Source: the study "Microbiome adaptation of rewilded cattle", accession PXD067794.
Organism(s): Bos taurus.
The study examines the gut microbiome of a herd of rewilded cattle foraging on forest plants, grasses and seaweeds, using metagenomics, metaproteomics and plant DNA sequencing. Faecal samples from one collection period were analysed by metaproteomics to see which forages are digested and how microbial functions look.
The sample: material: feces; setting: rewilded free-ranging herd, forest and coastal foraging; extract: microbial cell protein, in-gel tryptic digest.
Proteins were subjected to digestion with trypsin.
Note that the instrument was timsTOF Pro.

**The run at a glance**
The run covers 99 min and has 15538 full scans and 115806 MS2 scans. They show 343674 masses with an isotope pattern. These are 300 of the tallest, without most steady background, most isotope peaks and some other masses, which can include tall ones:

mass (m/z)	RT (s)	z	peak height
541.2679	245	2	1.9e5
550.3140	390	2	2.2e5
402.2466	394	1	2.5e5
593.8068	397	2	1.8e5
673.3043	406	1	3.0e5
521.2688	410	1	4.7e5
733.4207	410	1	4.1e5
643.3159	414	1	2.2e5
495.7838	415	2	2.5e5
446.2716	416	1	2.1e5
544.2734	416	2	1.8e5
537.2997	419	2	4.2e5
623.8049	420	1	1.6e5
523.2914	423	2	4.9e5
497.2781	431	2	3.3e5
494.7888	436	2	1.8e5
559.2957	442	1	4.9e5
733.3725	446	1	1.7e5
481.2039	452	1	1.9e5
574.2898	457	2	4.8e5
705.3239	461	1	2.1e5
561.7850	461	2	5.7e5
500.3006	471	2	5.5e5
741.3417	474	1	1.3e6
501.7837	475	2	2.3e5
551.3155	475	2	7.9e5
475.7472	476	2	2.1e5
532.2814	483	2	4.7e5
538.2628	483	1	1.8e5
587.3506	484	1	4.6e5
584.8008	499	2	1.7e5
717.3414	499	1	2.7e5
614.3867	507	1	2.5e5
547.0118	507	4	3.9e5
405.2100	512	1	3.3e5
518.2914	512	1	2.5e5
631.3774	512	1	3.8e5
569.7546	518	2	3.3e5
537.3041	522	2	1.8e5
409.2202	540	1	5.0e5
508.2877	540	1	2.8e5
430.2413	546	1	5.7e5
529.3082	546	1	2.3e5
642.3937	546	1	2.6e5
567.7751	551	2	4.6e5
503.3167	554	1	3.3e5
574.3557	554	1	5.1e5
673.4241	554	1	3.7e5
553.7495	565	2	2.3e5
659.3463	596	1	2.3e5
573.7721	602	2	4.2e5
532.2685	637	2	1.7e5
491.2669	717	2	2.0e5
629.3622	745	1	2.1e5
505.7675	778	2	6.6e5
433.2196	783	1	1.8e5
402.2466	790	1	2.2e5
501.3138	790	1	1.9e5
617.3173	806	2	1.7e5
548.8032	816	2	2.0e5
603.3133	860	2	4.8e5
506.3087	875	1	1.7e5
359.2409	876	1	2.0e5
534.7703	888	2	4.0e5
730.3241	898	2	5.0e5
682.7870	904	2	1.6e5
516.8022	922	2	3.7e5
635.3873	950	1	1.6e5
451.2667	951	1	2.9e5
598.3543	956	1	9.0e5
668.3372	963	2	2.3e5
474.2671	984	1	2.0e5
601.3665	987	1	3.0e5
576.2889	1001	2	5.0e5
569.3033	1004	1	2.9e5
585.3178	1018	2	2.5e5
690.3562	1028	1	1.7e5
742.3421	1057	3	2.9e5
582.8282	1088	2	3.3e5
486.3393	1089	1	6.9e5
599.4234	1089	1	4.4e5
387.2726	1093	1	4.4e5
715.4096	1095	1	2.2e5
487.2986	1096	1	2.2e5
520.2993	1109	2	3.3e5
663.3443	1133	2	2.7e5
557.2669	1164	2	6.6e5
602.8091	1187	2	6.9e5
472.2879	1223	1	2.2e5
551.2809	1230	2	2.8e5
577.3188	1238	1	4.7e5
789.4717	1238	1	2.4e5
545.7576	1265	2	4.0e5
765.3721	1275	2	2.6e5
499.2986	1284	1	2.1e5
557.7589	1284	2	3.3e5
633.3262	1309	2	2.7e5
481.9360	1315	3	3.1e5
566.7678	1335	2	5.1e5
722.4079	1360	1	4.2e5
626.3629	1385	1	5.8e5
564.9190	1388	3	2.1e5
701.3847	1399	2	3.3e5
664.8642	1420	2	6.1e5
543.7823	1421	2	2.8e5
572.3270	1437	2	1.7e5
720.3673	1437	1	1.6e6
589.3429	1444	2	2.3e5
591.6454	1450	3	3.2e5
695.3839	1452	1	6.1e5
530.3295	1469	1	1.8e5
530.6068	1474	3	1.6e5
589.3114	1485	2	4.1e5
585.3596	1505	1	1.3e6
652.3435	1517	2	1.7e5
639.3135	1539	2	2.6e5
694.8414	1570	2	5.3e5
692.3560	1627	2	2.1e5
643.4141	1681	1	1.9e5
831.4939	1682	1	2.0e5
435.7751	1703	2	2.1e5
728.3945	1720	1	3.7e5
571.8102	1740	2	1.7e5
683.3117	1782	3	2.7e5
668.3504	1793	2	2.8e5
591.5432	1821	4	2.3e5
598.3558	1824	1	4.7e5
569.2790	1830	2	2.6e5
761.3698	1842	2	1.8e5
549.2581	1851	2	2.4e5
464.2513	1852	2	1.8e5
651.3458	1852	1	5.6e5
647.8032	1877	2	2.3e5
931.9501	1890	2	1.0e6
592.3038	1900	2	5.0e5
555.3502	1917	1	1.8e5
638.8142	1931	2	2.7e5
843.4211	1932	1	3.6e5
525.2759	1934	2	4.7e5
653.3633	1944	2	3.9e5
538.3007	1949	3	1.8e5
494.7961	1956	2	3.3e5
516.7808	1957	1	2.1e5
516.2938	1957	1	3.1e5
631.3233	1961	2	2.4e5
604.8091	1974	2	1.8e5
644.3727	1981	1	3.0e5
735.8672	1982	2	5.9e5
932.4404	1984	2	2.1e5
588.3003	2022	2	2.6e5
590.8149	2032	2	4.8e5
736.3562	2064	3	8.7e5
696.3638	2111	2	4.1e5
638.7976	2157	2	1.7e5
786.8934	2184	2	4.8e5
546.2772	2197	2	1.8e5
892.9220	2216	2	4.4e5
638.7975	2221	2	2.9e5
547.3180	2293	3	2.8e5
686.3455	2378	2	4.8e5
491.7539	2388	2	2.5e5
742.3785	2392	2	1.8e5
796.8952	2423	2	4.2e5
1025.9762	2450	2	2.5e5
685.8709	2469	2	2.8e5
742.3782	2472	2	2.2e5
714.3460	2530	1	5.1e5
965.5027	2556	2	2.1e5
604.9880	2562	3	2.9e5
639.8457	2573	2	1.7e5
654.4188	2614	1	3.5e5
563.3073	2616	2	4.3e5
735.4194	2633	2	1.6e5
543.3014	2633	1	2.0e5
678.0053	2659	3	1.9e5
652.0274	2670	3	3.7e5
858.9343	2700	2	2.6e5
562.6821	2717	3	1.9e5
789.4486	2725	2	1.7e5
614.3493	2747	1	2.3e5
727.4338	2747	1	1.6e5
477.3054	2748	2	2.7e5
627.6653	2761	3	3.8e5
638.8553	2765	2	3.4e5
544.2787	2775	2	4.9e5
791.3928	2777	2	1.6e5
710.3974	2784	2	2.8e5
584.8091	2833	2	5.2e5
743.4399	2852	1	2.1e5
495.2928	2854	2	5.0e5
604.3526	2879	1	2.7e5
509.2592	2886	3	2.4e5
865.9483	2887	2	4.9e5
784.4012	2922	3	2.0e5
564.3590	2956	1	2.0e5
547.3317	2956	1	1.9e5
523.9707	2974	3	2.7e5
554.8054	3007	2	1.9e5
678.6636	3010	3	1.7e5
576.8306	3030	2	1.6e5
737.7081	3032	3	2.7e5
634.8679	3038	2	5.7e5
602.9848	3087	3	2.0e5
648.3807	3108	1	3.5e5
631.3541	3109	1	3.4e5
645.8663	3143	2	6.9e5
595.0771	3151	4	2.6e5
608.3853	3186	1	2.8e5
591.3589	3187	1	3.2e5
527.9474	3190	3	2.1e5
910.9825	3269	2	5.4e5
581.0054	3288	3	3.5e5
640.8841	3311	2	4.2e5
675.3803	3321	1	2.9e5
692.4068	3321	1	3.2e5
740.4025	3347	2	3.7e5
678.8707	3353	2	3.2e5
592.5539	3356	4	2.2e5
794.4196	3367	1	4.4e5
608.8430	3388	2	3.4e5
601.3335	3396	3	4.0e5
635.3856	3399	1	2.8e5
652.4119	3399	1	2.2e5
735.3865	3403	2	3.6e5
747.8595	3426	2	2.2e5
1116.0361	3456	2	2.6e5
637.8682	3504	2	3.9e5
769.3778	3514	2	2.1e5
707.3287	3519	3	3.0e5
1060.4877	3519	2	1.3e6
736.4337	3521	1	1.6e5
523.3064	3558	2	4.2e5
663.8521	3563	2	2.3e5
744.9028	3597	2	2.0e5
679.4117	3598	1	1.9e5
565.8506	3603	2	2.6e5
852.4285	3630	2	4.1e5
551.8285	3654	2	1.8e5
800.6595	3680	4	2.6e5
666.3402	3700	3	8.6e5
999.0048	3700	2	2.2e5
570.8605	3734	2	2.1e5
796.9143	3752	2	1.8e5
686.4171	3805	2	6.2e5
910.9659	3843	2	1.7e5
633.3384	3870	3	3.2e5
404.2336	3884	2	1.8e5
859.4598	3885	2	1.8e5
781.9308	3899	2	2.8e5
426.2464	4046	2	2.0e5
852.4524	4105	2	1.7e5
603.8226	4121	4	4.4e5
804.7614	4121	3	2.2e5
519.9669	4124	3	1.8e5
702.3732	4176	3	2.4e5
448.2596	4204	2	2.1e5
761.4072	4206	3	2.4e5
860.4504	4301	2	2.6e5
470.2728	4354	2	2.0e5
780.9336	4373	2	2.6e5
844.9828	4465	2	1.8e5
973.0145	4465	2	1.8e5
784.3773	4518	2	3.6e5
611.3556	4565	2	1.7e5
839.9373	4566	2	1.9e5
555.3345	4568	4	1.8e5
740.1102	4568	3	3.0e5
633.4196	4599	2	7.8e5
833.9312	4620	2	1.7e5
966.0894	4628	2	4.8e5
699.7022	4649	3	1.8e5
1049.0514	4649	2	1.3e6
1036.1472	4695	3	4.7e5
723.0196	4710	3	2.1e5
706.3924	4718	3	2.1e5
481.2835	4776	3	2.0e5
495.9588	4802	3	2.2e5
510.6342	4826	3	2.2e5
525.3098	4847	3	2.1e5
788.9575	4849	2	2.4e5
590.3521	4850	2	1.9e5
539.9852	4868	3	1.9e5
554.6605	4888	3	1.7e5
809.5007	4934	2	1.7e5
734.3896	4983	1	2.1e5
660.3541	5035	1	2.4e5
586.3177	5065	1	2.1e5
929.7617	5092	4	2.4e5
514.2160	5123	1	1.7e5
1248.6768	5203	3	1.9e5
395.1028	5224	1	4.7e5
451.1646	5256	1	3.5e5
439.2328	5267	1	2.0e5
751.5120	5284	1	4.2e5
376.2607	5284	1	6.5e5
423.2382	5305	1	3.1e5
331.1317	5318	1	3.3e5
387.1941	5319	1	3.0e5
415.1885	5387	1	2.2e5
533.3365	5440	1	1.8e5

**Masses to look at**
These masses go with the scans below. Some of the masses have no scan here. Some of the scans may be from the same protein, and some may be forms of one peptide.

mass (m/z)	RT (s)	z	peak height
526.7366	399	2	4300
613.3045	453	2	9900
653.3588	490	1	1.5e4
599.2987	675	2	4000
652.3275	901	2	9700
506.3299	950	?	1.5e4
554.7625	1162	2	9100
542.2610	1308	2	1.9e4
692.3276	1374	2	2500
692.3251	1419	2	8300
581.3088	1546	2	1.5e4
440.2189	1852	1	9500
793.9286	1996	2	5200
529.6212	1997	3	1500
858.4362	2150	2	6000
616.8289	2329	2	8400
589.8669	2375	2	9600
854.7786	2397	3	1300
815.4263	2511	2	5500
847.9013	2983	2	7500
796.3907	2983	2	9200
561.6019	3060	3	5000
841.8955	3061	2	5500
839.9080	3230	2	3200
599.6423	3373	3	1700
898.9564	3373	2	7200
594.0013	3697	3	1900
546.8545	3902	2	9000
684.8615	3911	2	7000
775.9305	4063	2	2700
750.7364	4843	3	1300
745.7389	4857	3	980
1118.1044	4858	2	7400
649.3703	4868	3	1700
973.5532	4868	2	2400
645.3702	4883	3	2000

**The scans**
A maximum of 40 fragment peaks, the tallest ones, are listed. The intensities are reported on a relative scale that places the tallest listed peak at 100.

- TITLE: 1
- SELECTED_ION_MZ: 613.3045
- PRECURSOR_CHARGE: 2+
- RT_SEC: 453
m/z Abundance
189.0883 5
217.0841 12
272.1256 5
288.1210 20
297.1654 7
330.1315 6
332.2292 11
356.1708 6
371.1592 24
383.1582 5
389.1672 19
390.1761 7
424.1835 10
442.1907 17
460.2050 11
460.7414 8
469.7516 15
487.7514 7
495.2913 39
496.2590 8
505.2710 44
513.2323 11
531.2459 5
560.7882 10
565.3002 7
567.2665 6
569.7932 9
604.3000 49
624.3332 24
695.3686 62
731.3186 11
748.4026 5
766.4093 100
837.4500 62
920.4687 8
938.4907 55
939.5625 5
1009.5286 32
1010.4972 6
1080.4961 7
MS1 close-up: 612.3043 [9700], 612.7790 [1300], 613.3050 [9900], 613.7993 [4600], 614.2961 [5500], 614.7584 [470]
Identified fragments:
332.2292 y3+ +KGK
495.2913 y4+ +Y
624.3332 y5+ +E
695.3686 y6+ +A
766.4093 y7+ +A
837.4500 y8+ +A
938.4907 y9+ +T
469.7516 y9++
1009.5286 y10+ +A
505.2710 y10++
569.7932 y11++ +E
217.0841 b2+ +SE
288.1210 b3+ +A
389.1672 b4+ +T
460.2050 b5+ +A
531.2459 b6+ +A
731.3186 b8+ +AE
748.4026 y7-H2O+
920.4687 y9-H2O+
460.7414 y9-H2O++
496.2590 y10-H2O++
560.7882 y11-H2O++
371.1592 b4-H2O+
442.1907 b5-H2O+
513.2323 b6-H2O+
189.0883 a2+
604.3000 prec-H2O++
272.1256 int. AAE
Top hit: SEATAAAEYKGK (99%)

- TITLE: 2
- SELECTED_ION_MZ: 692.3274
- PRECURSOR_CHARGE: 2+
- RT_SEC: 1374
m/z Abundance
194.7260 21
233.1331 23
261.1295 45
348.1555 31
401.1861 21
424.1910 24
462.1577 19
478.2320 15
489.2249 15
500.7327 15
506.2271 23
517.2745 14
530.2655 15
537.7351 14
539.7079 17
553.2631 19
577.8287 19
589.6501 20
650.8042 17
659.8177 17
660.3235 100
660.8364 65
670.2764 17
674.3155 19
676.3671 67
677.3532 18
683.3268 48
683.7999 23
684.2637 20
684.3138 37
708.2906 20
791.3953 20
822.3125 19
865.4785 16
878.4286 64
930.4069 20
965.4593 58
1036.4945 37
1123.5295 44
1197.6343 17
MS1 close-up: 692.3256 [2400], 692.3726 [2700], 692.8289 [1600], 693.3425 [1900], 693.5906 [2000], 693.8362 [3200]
Identified fragments:
676.3671 y6+
791.3953 y7+ +D
878.4286 y8+ +S
965.4593 y9+ +S
1036.4945 y10+ +A
1123.5295 y11+ +S
261.1295 b2+ +M[Oxidation]L
348.1555 b3+ +S
506.2271 b5+ +AS
708.2906 b7+ +SD
553.2631 y11-H2O++
401.1861 b4-H2O+
233.1331 a2+
478.2320 a5+
660.3235 prec-CH4SO++
683.3268 prec-H2O++
530.2655 int. PM[Oxidation]SVV
Top hit: M[Oxidation]LSASSDPM[Oxidation]SVVK (99%)

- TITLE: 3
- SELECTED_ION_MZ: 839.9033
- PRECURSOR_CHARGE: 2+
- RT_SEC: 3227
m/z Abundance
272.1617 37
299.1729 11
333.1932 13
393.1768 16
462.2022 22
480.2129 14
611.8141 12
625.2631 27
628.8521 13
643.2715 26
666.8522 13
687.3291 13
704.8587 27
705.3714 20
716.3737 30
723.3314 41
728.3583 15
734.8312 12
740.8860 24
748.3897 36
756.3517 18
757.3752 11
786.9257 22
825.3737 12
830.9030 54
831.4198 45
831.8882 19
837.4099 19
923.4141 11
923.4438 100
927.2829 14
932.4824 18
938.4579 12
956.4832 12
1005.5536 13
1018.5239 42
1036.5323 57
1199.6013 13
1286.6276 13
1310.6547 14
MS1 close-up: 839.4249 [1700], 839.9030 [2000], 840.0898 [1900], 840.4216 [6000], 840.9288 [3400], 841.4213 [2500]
Identified fragments:
333.1932 y2+ +WK
723.3314 y6+
923.4438 y8+ +SL
1036.5323 y9+ +L
1199.6013 y10+ +Y
1286.6276 y11+ +S
687.3291 y12++ +S
393.1768 b4+
480.2129 b5+ +S
643.2715 b6+ +Y
756.3517 b7+ +L
956.4832 b9+ +SL
1018.5239 y9-H2O+
462.2022 b5-H2O+
625.2631 b6-H2O+
825.3737 b8-H2O+
938.4579 b9-H2O+
728.3583 a7+
830.9030 prec-H2O++
Top hit: YAASSYLSLTSSDWK (99%)

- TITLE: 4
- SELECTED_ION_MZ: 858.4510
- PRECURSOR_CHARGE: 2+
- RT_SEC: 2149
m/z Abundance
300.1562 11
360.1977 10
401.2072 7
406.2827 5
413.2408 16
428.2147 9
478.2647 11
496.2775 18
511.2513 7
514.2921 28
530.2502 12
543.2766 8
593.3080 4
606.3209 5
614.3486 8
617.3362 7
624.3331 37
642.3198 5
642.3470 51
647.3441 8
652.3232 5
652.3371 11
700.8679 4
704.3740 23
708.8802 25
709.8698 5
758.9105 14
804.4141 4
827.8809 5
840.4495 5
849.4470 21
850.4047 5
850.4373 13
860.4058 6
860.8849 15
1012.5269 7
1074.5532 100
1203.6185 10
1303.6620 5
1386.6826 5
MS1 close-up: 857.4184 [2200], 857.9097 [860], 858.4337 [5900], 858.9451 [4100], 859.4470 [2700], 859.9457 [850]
Identified fragments:
360.1977 y3+ +GQR
617.3362 y6+ +GSL
704.3740 y7+ +S
1074.5532 y11+
1303.6620 y13+ +TQ
652.3371 y13++
708.8802 y14++ +L
300.1562 b3+ +Q[Deamidated]AV
413.2408 b4+ +L
514.2921 b5+ +T
642.3470 b6+ +Q
1012.5269 b10+
593.3080 y12-NH3++
496.2775 b5-H2O+
624.3331 b6-H2O+
614.3486 a6+
849.4470 prec-H2O++
Top hit: Q[Deamidated]AVLTQPSSVSGSLGQR (90%)

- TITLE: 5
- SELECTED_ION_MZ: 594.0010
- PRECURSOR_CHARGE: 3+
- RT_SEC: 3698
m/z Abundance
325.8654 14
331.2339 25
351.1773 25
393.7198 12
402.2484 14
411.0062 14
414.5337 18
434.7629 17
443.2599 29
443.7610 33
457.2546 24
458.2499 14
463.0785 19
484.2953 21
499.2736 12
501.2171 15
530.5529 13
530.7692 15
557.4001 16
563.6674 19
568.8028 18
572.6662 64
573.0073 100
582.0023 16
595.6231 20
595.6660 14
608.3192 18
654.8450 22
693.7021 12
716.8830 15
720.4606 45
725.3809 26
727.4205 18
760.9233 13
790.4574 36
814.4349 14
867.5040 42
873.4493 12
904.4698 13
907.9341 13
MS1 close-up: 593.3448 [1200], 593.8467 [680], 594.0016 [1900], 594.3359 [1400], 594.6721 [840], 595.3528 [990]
Identified fragments:
331.2339 y3+ +ALK
557.4001 y5+ +LL
720.4606 y6+ +Y
867.5040 y7+ +M[Oxidation]
790.4574 y13++
351.1773 b6++
814.4349 b7+ +I
457.2546 b8++ +V
530.7692 b9++ +M[Oxidation]
725.3809 b12++ +YLL
716.8830 b12-NH3++
572.6662 prec-CH4SO+++
Top hit: AEKKEDIVM[Oxidation]YLLALK (99%)

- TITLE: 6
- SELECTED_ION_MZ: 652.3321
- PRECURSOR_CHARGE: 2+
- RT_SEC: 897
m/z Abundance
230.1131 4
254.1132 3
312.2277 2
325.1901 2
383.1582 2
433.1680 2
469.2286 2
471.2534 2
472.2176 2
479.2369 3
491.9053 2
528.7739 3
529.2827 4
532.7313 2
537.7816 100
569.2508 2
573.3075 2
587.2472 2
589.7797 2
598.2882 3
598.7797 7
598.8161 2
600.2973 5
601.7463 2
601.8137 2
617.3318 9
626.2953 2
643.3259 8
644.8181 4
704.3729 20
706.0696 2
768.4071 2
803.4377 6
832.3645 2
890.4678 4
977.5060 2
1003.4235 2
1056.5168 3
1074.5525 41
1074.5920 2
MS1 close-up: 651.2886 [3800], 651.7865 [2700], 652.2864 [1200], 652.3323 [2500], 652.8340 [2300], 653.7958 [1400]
Against scan 4, the neutral mass is about 412.24 Da lighter. Shared peaks include scan 4's y6+, y7+ and y11+. Moved by the same mass: that scan's b6+ to 230.1131 (b2+ here), b10+ to 600.2973 (b6+ here).
Identified fragments:
617.3318 y6+
704.3729 y7+ +S
803.4377 y8+ +V
890.4678 y9+ +S
977.5060 y10+ +S
1074.5525 y11+ +P
537.7816 y11++
601.8137 y12++ +Q
230.1131 b2+ +TQ
600.2973 b6+
528.7739 y11-H2O++
643.3259 prec-H2O++
Top hit: TQPSSVSGSLGQR (99%)

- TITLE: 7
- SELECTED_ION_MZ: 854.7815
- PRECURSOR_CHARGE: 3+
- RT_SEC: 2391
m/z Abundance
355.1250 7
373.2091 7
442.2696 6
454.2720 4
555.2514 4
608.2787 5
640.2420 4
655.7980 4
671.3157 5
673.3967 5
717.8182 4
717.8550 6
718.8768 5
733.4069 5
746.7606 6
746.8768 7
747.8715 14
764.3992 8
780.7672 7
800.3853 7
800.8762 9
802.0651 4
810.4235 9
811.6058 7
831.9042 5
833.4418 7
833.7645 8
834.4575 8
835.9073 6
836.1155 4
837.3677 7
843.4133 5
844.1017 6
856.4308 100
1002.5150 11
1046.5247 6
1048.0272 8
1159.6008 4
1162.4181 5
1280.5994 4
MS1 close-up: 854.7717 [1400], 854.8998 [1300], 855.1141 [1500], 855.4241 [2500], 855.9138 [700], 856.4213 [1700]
Identified fragments:
717.8550 y12++
1002.5150 y17++
373.2091 b4+
454.2720 b5-H2O+
833.4418 prec-CH4SO+++
Top hit: GTITVSAQELKDNRVVTM[Oxidation]EVEAR (60%)

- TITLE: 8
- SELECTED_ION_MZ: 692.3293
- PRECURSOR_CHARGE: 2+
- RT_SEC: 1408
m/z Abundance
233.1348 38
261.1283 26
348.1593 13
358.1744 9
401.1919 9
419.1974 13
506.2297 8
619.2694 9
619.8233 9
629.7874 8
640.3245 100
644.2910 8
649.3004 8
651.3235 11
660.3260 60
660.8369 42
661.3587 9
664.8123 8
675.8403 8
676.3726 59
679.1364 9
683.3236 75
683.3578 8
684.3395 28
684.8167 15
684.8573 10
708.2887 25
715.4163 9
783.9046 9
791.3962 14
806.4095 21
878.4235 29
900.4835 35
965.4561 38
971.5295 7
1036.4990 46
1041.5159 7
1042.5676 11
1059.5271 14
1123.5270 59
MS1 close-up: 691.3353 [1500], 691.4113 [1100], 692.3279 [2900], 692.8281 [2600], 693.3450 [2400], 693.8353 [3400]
The same precursor as scan 2. Shared peaks include scan 2's b5+, b7+, y6+, y7+, y8+, y9+, y10+ and y11+.
Identified fragments:
676.3726 y6+
791.3962 y7+ +D
878.4235 y8+ +S
965.4561 y9+ +S
1036.4990 y10+ +A
1123.5270 y11+ +S
261.1283 b2+ +M[Oxidation]L
348.1593 b3+ +S
419.1974 b4+ +A
506.2297 b5+ +S
708.2887 b7+ +SD
1059.5271 y11-CH4SO+
401.1919 b4-H2O+
644.2910 b7-CH4SO+
233.1348 a2+
660.3260 prec-CH4SO++
683.3236 prec-H2O++
Top hit: M[Oxidation]LSASSDPM[Oxidation]SVVK (99%)

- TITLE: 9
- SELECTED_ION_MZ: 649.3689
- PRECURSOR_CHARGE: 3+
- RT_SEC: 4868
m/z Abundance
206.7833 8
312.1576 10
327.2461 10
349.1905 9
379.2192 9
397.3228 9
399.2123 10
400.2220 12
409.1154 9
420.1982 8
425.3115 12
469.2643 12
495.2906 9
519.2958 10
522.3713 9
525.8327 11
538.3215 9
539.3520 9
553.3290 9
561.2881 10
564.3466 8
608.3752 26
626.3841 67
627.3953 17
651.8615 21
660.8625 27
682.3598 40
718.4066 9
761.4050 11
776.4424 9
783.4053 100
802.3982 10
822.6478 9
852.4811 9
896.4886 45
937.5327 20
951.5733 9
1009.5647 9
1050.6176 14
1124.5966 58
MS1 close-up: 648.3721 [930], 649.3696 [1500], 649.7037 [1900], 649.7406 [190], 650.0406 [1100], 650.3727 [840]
Identified fragments:
349.1905 y2+ +W[Oxidation]K
519.2958 y4+ +VA
682.3598 y5+ +Y
783.4053 y6+ +T
896.4886 y7+ +L
1009.5647 y8+ +I
1124.5966 y9+ +D
660.8625 y11++ +PV
761.4050 y13++ +SN
425.3115 b4+
626.3841 b6+ +SN
937.5327 b9+ +PVD
1050.6176 b10+ +I
651.8615 y11-H2O++
608.3752 b6-H2O+
312.1576 int. PVD
538.3215 int. PVDIL
Top hit: LLVVSNPVDILTYVAW[Oxidation]K (35%); LIVVSNPVDILTYVAW[Oxidation]K (35%)
Leucine and isoleucine cannot be told apart here.

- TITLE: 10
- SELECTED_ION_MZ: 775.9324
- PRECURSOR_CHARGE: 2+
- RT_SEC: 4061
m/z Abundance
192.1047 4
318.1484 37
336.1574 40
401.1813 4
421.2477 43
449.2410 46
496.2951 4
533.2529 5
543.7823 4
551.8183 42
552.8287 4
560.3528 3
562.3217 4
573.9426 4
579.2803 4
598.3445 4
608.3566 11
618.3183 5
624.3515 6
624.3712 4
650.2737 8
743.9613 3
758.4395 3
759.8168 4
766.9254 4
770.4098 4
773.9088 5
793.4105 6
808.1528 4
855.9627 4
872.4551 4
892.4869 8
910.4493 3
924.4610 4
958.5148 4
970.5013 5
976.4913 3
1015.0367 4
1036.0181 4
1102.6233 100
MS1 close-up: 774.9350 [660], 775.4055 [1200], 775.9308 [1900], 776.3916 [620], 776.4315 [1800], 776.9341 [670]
Identified fragments:
793.4105 y7+
892.4869 y8+ +V
1102.6233 y10+ +PI
551.8183 y10++
608.3566 y11++ +I
336.1574 b3+ +YTA
449.2410 b4+ +I
758.4395 b7+ +PIV
318.1484 b3-H2O+
766.9254 prec-H2O++
Top hit: YTAIPIVGQVFQSK (90%)

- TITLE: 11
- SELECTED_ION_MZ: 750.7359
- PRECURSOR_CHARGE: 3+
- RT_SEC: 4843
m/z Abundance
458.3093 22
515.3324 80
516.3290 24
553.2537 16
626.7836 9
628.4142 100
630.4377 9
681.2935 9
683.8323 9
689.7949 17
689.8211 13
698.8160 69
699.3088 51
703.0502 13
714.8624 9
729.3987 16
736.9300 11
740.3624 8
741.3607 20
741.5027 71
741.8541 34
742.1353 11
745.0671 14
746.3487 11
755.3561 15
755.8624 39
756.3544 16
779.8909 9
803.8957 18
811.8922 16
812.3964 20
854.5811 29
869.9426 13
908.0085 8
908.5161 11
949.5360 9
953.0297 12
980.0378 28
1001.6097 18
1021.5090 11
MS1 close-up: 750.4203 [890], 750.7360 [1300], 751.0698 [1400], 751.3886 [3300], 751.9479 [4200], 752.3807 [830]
Identified fragments:
458.3093 y4+
515.3324 y5+ +G
628.4142 y6+ +I
741.5027 y7+ +I
854.5811 y8+ +I
1001.6097 y9+ +M[Oxidation]
736.9300 y13++
908.0085 y16++ +NDI
980.0378 y18++ +GS
698.8160 b13++
755.3561 b14++ +I
811.8922 b15++ +I
689.7949 b13-H2O++
746.3487 b14-H2O++
729.3987 prec-CH4SO+++
745.0671 prec-NH3+++
812.3964 b15++ M+1
908.5161 y16++ M+1
Top hit: GSFGSNDIRESVM[Oxidation]IIIGALVR (90%)

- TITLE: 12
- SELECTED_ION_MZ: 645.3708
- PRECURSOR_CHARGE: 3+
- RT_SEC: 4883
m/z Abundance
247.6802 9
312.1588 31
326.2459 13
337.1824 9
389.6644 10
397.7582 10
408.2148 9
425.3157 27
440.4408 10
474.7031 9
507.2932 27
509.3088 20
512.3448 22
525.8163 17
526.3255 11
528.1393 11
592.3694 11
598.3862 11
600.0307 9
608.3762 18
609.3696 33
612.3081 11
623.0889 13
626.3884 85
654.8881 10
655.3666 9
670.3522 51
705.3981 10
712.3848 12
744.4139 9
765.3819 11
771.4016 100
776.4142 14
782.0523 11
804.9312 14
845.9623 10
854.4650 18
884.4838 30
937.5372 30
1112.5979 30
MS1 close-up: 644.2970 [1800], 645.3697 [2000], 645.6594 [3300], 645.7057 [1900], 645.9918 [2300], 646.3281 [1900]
Identified fragments:
337.1824 y2+ +W[Trp->Kynurenin]K
507.2932 y4+ +VA
670.3522 y5+ +Y
771.4016 y6+ +T
884.4838 y7+ +L
1112.5979 y9+ +DI
804.9312 y14++
854.4650 y15++ +V
326.2459 b3+ +LLV
425.3157 b4+ +V
512.3448 b5+ +S
626.3884 b6+ +N
937.5372 b9+ +PVD
845.9623 y15-NH3++
608.3762 b6-H2O+
609.3696 b6-NH3+
Top hit: LLVVSNPVDILTYVAW[Trp->Kynurenin]K (45%); LIVVSNPVDILTYVAW[Trp->Kynurenin]K (45%)
Leucine and isoleucine cannot be told apart here.

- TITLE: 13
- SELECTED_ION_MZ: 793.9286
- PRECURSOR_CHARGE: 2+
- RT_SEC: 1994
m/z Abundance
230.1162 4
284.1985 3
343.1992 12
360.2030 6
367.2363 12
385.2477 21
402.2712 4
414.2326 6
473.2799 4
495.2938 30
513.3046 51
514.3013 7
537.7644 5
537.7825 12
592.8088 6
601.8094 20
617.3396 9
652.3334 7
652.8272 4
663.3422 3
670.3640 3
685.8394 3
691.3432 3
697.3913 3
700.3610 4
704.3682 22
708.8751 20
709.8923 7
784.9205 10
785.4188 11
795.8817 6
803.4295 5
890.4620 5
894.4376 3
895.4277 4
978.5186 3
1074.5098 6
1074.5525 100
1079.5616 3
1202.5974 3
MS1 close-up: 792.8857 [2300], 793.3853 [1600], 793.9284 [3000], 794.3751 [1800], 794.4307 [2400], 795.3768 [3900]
Compared with scan 6, the neutral mass is about 283.19 Da heavier. Recurring here: scan 6's y6+, y7+, y8+, y9+, y11+, y11++ and y12++. Moved by the same mass: that scan's b2+ to 513.3046 (b5+ here).
Identified fragments:
360.2030 y3+ +GQR
473.2799 y4+ +L
617.3396 y6+ +GS
704.3682 y7+ +S
803.4295 y8+ +V
890.4620 y9+ +S
1074.5525 y11+ +PS
537.7825 y11++
1202.5974 y12+ +Q
601.8094 y12++
652.3334 y13++ +T
708.8751 y14++ +L
284.1985 b3+ +AVL
385.2477 b4+ +T
513.3046 b5+ +Q
697.3913 b7+ +PS
592.8088 y12-H2O++
700.3610 y14-NH3++
367.2363 b4-H2O+
495.2938 b5-H2O+
784.9205 prec-H2O++
785.4188 prec-NH3++
343.1992 int. LTQ
Top hit: AVLTQPSSVSGSLGQR (99%)

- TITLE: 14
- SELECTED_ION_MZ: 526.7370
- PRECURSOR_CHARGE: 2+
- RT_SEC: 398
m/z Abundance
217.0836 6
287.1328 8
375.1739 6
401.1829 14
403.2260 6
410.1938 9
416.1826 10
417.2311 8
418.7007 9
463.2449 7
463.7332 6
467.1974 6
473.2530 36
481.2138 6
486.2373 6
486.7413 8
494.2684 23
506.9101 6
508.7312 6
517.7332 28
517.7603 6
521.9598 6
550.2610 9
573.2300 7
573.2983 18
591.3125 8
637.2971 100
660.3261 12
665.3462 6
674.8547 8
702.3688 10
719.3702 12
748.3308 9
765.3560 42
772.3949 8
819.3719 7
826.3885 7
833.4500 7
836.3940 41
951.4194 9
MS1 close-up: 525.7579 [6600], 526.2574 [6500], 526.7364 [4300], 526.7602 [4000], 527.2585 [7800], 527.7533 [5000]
Identified fragments:
403.2260 y3+ +EVR
550.2610 y4+ +M[Oxidation]
637.2971 y5+ +S
765.3560 y6+ +Q
836.3940 y7+ +A
418.7007 y7++
951.4194 y8+ +D
217.0836 b2+ +TD
573.2983 y5-CH4SO+
748.3308 y6-NH3+
772.3949 y7-CH4SO+
819.3719 y7-NH3+
517.7332 prec-H2O++
287.1328 int. AQS
Top hit: TDAQSM[Oxidation]EVR (99%)

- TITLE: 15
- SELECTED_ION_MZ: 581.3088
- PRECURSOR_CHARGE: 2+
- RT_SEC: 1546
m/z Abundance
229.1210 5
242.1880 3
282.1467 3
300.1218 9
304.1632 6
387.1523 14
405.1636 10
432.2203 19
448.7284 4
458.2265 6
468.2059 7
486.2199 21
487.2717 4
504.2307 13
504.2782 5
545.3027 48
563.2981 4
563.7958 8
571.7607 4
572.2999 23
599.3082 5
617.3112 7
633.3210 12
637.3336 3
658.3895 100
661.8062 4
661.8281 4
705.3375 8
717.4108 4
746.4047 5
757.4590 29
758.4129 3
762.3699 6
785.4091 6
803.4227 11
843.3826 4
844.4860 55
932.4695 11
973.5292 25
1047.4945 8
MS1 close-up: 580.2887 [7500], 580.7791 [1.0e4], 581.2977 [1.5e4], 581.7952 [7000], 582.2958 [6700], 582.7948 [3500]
Identified fragments:
304.1632 y2+ +ER
432.2203 y3+ +Q
545.3027 y4+ +L
658.3895 y5+ +I
757.4590 y6+ +V
844.4860 y7+ +S
973.5292 y8+ +E
487.2717 y8++
405.1636 b4+
504.2307 b5+ +V
617.3112 b6+ +I
300.1218 b3-H2O+
387.1523 b4-H2O+
486.2199 b5-H2O+
599.3082 b6-H2O+
572.2999 prec-H2O++
Top hit: STESVILQER (99%)

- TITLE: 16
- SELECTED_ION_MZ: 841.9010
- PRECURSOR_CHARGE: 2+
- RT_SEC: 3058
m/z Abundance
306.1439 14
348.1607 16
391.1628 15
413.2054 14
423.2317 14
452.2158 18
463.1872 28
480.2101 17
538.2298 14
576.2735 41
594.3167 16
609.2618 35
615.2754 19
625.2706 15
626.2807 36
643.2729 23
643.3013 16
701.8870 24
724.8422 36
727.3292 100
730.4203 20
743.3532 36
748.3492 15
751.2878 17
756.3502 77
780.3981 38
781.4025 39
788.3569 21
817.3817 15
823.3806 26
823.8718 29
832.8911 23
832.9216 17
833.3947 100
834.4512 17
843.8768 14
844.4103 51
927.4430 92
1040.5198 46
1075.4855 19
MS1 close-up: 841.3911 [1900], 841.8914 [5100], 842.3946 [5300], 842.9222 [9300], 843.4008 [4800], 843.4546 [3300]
Against scan 3, the neutral mass is about 4.00 Da heavier. Shared peaks include that scan's b5+, b6+ and b7+. Shifted by that mass: scan 3's y6+ to 727.3292, y8+ to 927.4430, y9+ to 1040.5198.
Identified fragments:
452.2158 y3+ +DW[Trp->Kynurenin]K
626.2807 y5+ +SS
727.3292 y6+ +T
927.4430 y8+ +SL
1040.5198 y9+ +L
724.8422 y13++
306.1439 b3+ +YAA
480.2101 b5+ +SS
643.2729 b6+ +Y
756.3502 b7+ +L
609.2618 y5-NH3+
823.3806 y7-NH3+
625.2706 b6-H2O+
615.2754 a6+
832.8911 prec-H2O++
833.3947 prec-NH3++
Top hit: YAASSYLSLTSSDW[Trp->Kynurenin]K (70%)

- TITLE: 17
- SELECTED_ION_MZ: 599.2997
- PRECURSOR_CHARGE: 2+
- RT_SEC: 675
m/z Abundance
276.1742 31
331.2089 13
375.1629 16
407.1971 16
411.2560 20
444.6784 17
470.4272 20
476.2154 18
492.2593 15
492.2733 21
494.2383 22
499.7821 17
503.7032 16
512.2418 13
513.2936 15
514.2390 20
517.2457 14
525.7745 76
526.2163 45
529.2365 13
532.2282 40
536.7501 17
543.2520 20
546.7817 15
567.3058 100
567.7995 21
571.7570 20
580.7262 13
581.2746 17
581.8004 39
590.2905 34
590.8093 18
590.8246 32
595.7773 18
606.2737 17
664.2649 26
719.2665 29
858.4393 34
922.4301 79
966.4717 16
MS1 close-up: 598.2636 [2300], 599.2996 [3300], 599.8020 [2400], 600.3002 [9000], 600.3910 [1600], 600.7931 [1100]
Identified fragments:
331.2089 y3+ +VGR
922.4301 y8+
525.7745 y9++ +K
276.1742 b2+ +FK
966.4717 b8+
512.2418 b9++ +G
858.4393 y8-CH4SO+
517.2457 y9-NH3++
567.3058 prec-CH4SO++
590.2905 prec-H2O++
Top hit: FKSM[Oxidation]EEVVGR (99%)

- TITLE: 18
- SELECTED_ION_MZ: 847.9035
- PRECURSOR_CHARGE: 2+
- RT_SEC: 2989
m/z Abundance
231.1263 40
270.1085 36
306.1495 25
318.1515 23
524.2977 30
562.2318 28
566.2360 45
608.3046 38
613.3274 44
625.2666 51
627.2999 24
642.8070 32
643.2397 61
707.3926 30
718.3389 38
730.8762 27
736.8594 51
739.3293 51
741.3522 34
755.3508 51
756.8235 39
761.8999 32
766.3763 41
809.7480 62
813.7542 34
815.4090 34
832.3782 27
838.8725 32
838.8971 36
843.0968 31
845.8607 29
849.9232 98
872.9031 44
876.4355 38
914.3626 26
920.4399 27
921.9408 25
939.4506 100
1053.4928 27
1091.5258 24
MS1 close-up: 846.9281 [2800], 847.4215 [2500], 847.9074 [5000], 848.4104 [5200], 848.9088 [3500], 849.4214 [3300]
Identified fragments: nothing assigned
Top hit: unidentified

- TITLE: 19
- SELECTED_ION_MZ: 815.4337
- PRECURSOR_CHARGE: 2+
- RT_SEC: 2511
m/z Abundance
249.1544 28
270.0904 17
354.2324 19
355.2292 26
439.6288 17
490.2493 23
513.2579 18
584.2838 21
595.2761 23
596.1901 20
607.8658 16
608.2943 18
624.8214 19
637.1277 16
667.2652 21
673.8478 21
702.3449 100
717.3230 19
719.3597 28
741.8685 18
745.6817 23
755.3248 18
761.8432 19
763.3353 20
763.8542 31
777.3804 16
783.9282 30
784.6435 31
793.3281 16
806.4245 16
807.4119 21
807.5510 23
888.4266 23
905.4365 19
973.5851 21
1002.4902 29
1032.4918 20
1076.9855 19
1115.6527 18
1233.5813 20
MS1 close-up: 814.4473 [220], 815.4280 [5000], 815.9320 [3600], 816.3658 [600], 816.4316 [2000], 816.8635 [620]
Identified fragments:
777.3804 y7+
905.4365 y8+ +Q
1002.4902 y9+ +P
1233.5813 y12+ +GSS
702.3449 y14++ +GL
608.2943 y12-H2O++
806.4245 prec-H2O++
Top hit: IIGLGSSPQISM[Oxidation]EGPK (90%)

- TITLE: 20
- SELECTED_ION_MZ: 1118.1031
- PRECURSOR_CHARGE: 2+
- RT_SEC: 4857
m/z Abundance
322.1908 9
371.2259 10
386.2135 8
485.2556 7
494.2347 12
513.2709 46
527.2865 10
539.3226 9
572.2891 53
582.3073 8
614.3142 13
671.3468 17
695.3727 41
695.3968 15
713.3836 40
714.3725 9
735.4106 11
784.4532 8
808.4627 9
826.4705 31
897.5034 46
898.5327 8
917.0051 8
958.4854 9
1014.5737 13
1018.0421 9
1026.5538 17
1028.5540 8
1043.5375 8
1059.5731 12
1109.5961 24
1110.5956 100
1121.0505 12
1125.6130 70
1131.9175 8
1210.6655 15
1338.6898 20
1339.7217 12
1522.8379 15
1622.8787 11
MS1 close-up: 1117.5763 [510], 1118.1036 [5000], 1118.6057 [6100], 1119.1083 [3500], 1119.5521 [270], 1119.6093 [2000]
Identified fragments:
322.1908 y2+ +FR
485.2556 y3+ +Y
572.2891 y4+ +S
671.3468 y5+ +V
1110.5956 y9+
1338.6898 y11+ +EV
1522.8379 y13+ +LA
513.2709 b5+
614.3142 b6+ +T
713.3836 b7+ +V
826.4705 b8+ +L
897.5034 b9+ +A
1026.5538 b10+ +E
1125.6130 b11+ +V
917.0051 y16-H2O++
695.3727 b7-H2O+
808.4627 b8-H2O+
1109.5961 prec-NH3++
539.3226 int. PTQLV
Top hit: EALAQTVLAEVPTQLVSYFR (98%)

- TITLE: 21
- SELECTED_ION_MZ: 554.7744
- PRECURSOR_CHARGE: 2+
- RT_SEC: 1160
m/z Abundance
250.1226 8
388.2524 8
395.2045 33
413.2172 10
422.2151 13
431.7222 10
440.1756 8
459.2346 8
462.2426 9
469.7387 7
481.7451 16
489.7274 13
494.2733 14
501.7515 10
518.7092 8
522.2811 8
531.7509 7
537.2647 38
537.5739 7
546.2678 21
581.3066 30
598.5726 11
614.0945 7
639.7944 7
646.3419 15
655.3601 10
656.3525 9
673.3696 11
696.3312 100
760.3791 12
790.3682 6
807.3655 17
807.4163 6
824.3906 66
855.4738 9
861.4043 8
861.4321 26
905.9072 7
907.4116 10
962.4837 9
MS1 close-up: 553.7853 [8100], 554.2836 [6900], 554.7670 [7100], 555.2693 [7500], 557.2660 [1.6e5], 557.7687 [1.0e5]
Identified fragments:
395.2045 y3+ +GYR
494.2733 y4+ +V
581.3066 y5+ +S
696.3312 y6+ +D
824.3906 y7+ +Q
413.2172 b4+
807.3655 y7-NH3+
Top hit: GNLQDSVGYR (99%)

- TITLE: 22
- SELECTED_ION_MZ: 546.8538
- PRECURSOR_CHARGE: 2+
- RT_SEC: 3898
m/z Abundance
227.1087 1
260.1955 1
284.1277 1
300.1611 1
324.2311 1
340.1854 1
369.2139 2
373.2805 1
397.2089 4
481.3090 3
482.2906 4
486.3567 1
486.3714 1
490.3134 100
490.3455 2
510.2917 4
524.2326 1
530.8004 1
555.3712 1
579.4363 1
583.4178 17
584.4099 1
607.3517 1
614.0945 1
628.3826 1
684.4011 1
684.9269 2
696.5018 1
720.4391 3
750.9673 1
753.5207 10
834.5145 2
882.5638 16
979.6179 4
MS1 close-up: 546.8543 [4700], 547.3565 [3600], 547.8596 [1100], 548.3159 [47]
Identified fragments:
260.1955 y2+ +LK
373.2805 y3+ +L
486.3714 y4+ +L
583.4178 y5+ +P
696.5018 y6+ +I
753.5207 y7+ +G
882.5638 y8+ +E
979.6179 y9+ +P
490.3134 y9++
340.1854 b3+ +LPE
397.2089 b4+ +G
510.2917 b5+ +I
607.3517 b6+ +P
720.4391 b7+ +L
481.3090 y9-H2O++
369.2139 a4+
Top hit: LPEGIPLLLK (99%)

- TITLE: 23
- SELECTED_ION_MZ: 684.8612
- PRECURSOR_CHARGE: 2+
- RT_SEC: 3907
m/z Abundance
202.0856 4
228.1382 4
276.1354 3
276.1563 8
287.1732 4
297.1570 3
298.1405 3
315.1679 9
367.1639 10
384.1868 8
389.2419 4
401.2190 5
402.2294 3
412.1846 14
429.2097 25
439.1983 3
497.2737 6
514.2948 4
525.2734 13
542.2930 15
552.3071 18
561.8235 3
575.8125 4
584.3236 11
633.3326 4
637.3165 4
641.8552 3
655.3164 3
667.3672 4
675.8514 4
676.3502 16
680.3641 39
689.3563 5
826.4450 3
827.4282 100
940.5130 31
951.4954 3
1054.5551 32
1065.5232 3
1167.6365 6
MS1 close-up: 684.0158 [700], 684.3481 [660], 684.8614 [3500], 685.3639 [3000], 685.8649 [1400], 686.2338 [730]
Identified fragments:
276.1563 y2+ +EK
389.2419 y3+ +I
552.3071 y4+ +Y
680.3641 y5+ +Q
827.4282 y6+ +F
940.5130 y7+ +I
1054.5551 y8+ +N
1167.6365 y9+ +L
584.3236 y9++
202.0856 b2+ +SN
315.1679 b3+ +L
429.2097 b4+ +N
542.2930 b5+ +I
689.3563 b6+ +F
575.8125 y9-NH3++
297.1570 b3-H2O+
298.1405 b3-NH3+
412.1846 b4-NH3+
525.2734 b5-NH3+
287.1732 a3+
514.2948 a5+
675.8514 prec-H2O++
676.3502 prec-NH3++
276.1354 int. FQ
439.1983 int. FQY
Top hit: SNLNIFQYIEK (99%)

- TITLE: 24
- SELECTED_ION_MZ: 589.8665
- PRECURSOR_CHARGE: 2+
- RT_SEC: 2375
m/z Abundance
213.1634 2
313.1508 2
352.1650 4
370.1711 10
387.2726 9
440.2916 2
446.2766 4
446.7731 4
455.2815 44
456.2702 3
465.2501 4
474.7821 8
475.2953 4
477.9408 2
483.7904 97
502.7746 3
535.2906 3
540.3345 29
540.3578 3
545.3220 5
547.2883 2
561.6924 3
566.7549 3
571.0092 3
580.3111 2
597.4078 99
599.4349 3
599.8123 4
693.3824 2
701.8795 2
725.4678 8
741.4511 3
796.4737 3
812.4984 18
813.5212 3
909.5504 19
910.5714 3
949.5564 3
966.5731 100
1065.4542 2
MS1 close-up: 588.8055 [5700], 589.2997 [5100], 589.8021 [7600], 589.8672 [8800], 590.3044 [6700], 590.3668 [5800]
Identified fragments:
387.2726 y3+ +LVR
597.4078 y5+ +PI
725.4678 y6+ +Q
812.4984 y7+ +S
909.5504 y8+ +P
455.2815 y8++
966.5731 y9+ +G
483.7904 y9++
540.3345 y10++ +I
213.1634 b2+ +VI
446.2766 y8-H2O++
949.5564 y9-NH3+
474.7821 y9-H2O++
313.1508 int. PSQ
370.1711 int. GPSQ
Top hit: VIGPSQPILVR (99%)

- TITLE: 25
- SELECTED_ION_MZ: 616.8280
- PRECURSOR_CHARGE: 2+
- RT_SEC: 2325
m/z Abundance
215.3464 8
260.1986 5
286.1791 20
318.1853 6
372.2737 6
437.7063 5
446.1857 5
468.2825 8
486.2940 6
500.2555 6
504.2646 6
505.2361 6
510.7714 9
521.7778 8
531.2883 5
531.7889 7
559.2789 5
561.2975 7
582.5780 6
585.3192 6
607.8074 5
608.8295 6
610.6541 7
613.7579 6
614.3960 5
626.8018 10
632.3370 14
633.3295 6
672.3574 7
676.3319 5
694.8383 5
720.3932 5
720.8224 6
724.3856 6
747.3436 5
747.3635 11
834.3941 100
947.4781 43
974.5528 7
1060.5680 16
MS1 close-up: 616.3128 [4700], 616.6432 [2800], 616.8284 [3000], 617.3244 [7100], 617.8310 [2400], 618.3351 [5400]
Identified fragments:
561.2975 y5+
632.3370 y6+ +A
747.3635 y7+ +D
834.3941 y8+ +S
947.4781 y9+ +L
1060.5680 y10+ +L
286.1791 b3+ +TAL
486.2940 b5+ +LS
672.3574 b7+ +DA
521.7778 y10-H2O++
468.2825 b5-H2O+
Top hit: TALLSDAISEGR (99%)

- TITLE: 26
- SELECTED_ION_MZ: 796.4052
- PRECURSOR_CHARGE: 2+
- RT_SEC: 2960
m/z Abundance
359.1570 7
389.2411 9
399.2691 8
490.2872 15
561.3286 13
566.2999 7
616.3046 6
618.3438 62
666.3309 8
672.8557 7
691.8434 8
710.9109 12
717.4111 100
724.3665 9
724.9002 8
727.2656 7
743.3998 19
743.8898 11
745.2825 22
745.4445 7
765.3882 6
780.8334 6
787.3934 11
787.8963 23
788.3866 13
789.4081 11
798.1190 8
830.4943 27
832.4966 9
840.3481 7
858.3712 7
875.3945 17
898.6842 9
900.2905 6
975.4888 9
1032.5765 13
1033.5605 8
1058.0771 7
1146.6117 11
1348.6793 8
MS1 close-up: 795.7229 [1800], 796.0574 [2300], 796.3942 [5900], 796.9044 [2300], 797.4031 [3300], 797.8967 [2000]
Identified fragments:
389.2411 y3+ +LEK
490.2872 y4+ +T
561.3286 y5+ +A
618.3438 y6+ +G
717.4111 y7+ +V
830.4943 y8+ +I
1032.5765 y9+ +W[Oxidation]
1146.6117 y10+ +N
1348.6793 y12+ +DS
724.3665 y13++ +V
359.1570 b4+
875.3945 b8+
666.3309 y12-NH3++
745.2825 b7-NH3+
858.3712 b8-NH3+
787.3934 prec-H2O++
787.8963 prec-NH3++
Top hit: GSVDSNW[Oxidation]IVGATLEK (90%)

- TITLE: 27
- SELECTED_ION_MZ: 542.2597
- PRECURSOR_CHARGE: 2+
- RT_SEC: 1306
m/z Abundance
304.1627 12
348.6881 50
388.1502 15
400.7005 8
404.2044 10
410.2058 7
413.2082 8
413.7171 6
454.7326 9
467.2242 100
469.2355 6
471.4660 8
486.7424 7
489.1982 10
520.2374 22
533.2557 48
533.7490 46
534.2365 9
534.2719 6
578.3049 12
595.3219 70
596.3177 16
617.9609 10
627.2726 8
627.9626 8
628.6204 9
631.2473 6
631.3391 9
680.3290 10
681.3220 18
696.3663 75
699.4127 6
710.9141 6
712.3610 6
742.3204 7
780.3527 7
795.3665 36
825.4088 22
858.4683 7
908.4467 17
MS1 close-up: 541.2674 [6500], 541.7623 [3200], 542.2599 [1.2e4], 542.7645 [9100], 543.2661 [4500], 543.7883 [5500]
Identified fragments:
304.1627 y2+ +ER
467.2242 y3+ +Y
595.3219 y4+ +K
696.3663 y5+ +T
348.6881 y5++
825.4088 y6+ +E
413.2082 y6++
486.7424 y7++ +F
388.1502 b3+ +[Gln->pyro-Glu]-QFE
489.1982 b4+ +T
780.3527 b6+ +KY
404.2044 y6-H2O++
533.2557 prec-H2O++
533.7490 prec-NH3++
Top hit: [Gln->pyro-Glu]-QFETKYER (99%)

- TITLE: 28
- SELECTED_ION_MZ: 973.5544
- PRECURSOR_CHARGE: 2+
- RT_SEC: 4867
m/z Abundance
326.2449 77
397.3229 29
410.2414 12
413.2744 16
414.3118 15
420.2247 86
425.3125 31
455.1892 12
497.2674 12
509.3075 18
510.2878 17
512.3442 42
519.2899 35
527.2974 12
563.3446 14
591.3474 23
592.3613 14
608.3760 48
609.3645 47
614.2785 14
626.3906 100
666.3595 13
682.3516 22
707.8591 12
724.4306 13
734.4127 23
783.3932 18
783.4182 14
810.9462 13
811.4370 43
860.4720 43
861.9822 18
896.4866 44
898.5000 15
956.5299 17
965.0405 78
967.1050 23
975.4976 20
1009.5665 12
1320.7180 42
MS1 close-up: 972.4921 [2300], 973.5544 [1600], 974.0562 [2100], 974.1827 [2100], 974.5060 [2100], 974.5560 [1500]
Identified fragments:
420.2247 y3+ +AW[Oxidation]K
519.2899 y4+ +V
682.3516 y5+ +Y
783.3932 y6+ +T
896.4866 y7+ +L
1009.5665 y8+ +I
1320.7180 y11+ +PVD
810.9462 y14++ +VSN
860.4720 y15++ +V
326.2449 b3+ +LLV
425.3125 b4+ +V
512.3442 b5+ +S
626.3906 b6+ +N
608.3760 b6-H2O+
609.3645 b6-NH3+
965.0405 prec-NH3++
Top hit: LLVVSNPVDILTYVAW[Oxidation]K (35%); LIVVSNPVDILTYVAW[Oxidation]K (35%)
Leucine and isoleucine cannot be told apart here.

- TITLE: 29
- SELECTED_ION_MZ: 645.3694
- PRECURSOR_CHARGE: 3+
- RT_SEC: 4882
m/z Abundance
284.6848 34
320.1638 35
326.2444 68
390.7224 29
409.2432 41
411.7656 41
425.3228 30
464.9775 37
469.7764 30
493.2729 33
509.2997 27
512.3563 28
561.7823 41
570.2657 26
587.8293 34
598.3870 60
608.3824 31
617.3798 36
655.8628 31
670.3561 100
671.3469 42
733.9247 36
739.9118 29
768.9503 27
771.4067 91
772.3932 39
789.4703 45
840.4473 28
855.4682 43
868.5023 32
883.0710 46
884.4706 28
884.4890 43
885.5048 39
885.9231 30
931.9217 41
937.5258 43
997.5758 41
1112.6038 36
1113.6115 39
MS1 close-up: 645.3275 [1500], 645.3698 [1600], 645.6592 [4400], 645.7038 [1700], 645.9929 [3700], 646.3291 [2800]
Identified fragments:
670.3561 y5+
771.4067 y6+ +T
884.4890 y7+ +L
997.5758 y8+ +I
1112.6038 y9+ +D
326.2444 b3+ +LLV
937.5258 b9+
320.1638 y2-NH3+
608.3824 b6-H2O+
1113.6115 y9+ M+1
Top hit: LLVVSNPVDILTYVAW[Trp->Kynurenin]K (20%); LIVVSNPVDILTYVAW[Trp->Kynurenin]K (20%)
Leucine and isoleucine cannot be told apart here.

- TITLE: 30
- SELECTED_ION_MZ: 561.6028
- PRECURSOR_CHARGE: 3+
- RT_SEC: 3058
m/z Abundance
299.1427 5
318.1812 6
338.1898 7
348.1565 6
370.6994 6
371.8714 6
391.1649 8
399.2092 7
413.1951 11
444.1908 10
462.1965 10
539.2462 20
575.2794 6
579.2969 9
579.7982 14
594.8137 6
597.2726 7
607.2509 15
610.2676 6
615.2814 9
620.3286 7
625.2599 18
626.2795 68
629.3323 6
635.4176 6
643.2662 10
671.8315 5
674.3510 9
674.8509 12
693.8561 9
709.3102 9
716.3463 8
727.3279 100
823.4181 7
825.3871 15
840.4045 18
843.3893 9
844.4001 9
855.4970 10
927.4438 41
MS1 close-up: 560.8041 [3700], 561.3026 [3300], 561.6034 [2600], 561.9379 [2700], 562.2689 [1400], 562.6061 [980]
Identified fragments:
539.2462 y4+
626.2795 y5+ +S
727.3279 y6+ +T
840.4045 y7+ +L
927.4438 y8+ +S
843.3893 b8+
709.3102 y6-H2O+
462.1965 b5-H2O+
625.2599 b6-H2O+
844.4001 b8+ M+1
Top hit: YAASSYLSLTSSDW[Trp->Kynurenin]K (40%)

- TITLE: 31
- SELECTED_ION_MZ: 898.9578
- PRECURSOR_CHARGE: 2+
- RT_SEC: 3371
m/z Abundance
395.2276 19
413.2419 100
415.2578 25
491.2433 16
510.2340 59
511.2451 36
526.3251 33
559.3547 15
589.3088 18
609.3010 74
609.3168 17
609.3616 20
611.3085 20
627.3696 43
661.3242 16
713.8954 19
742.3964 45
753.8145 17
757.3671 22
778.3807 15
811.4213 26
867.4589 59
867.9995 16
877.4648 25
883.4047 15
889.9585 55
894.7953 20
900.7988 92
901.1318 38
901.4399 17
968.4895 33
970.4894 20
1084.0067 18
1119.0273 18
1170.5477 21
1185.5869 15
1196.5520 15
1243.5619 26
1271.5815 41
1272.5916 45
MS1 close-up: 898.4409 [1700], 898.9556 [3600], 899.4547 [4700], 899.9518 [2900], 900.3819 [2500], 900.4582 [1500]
Identified fragments:
510.2340 y4+
609.3010 y5+ +V
968.4895 y8+ +PYV
1170.5477 y10+ +DS
1271.5815 y11+ +T
757.3671 y13++ +EL
413.2419 b4+
526.3251 b5+ +L
627.3696 b6+ +T
742.3964 b7+ +D
395.2276 b4-H2O+
609.3616 b6-H2O+
811.4213 b8-H2O+
889.9585 prec-H2O++
1272.5916 y11+ M+1
Top hit: IGIELTDSPYVVTSM[Oxidation]R (99%)

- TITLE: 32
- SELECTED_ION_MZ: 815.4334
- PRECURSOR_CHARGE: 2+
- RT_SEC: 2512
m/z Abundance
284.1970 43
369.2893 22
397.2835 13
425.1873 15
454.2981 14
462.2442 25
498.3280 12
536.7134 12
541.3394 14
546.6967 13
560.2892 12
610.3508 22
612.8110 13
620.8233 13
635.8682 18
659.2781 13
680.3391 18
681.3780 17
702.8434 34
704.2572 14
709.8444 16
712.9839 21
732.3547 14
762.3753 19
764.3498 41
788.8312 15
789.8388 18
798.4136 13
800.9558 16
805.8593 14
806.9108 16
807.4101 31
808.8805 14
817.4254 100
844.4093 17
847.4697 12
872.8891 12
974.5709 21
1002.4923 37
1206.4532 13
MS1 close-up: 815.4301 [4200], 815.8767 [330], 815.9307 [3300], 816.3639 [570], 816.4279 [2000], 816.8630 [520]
Identified fragments:
1002.4923 y9+
284.1970 b3+ +IIG
397.2835 b4+ +L
454.2981 b5+ +G
541.3394 b6+ +S
610.3508 b7-H2O+
369.2893 a4+
806.9108 prec-NH3++
807.4101 prec-NH3++ M+1
Top hit: IIGLGSSPQISM[Oxidation]EGPK (90%)

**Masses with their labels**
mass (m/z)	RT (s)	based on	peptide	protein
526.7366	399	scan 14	TDAQSM[Oxidation]EVR	BTNL2
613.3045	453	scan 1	SEATAAAEYKGK	PCK1
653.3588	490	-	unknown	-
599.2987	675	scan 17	FKSM[Oxidation]EEVVGR	ALDH2
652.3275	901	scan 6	TQPSSVSGSLGQR	IGLL1
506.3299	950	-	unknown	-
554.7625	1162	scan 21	GNLQDSVGYR	MTTP
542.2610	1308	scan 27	[Gln->pyro-Glu]-QFETKYER	MTTP
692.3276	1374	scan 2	M[Oxidation]LSASSDPM[Oxidation]SVVK	MTTP
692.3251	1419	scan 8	M[Oxidation]LSASSDPM[Oxidation]SVVK	MTTP
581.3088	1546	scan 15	STESVILQER	MTTP
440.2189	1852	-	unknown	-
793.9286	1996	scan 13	AVLTQPSSVSGSLGQR	IGLL1
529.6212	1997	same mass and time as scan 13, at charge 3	AVLTQPSSVSGSLGQR	IGLL1
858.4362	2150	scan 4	Q[Deamidated]AVLTQPSSVSGSLGQR	IGLL1
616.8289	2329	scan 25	TALLSDAISEGR	BTNL2
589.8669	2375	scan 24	VIGPSQPILVR	BTNL2
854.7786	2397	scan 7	GTITVSAQELKDNRVVTM[Oxidation]EVEAR (uncertain)	CPNE1, if the peptide is right
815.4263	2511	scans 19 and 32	IIGLGSSPQISM[Oxidation]EGPK	BTNL2
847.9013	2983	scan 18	unknown	-
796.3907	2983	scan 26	GSVDSNW[Oxidation]IVGATLEK	TOMM40
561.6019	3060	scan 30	YAASSYLSLTSSDW[Trp->Kynurenin]K (only a guess)	IGLL1, if the peptide is right
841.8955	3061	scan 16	YAASSYLSLTSSDW[Trp->Kynurenin]K (uncertain)	IGLL1, if the peptide is right
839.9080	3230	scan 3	YAASSYLSLTSSDWK	IGLL1
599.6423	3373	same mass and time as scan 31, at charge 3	IGIELTDSPYVVTSM[Oxidation]R	PCK1
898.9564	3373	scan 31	IGIELTDSPYVVTSM[Oxidation]R	PCK1
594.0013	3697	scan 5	AEKKEDIVM[Oxidation]YLLALK	MTTP
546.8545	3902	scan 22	LPEGIPLLLK	MTTP
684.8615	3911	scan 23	SNLNIFQYIEK	MTTP
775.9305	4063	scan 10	YTAIPIVGQVFQSK	MTTP
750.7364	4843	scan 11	GSFGSNDIRESVM[Oxidation]IIIGALVR	MTTP
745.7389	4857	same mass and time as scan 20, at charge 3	EALAQTVLAEVPTQLVSYFR	CPNE1
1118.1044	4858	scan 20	EALAQTVLAEVPTQLVSYFR	CPNE1
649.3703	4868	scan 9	LLVVSNPVDILTYVAW[Oxidation]K (only a guess)	LDHA (or a close relative), if the peptide is right
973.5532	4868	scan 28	LLVVSNPVDILTYVAW[Oxidation]K (only a guess)	LDHA (or a close relative), if the peptide is right
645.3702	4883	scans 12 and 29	LLVVSNPVDILTYVAW[Trp->Kynurenin]K (I or L uncertain)	LDHA (or a close relative)

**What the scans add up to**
- Scans 1 and 31: 2 peptides of Phosphoenolpyruvate carboxykinase, cytosolic [GTP] (PCK1, Q8HYZ4). These scans cover residues 156-171 and 462-473 of its 622 residues.
- Scans 2, 5, 8, 10, 11, 15, 21, 22, 23 and 27: 9 peptides of Microsomal triglyceride transfer protein large subunit (MTTP, P55156). These scans cover residues 42-51, 277-290, 376-385, 410-430, 457-471, 475-484, 639-649, 710-722 and 832-839 of its 887 residues.
- Scans 3, 4, 6 and 13: 4 peptides of IGLL1 protein (IGLL1, A4IFI0). These scans cover residues 20-36 and 195-209 of its 235 residues. Scans 16 and 30 may belong here too.
- Scans 14, 19, 24, 25 and 32: 4 peptides of Butyrophilin like 2 (BTNL2, F6RVV2). These scans cover residues 248-258, 273-281, 312-323 and 358-373 of its 555 residues.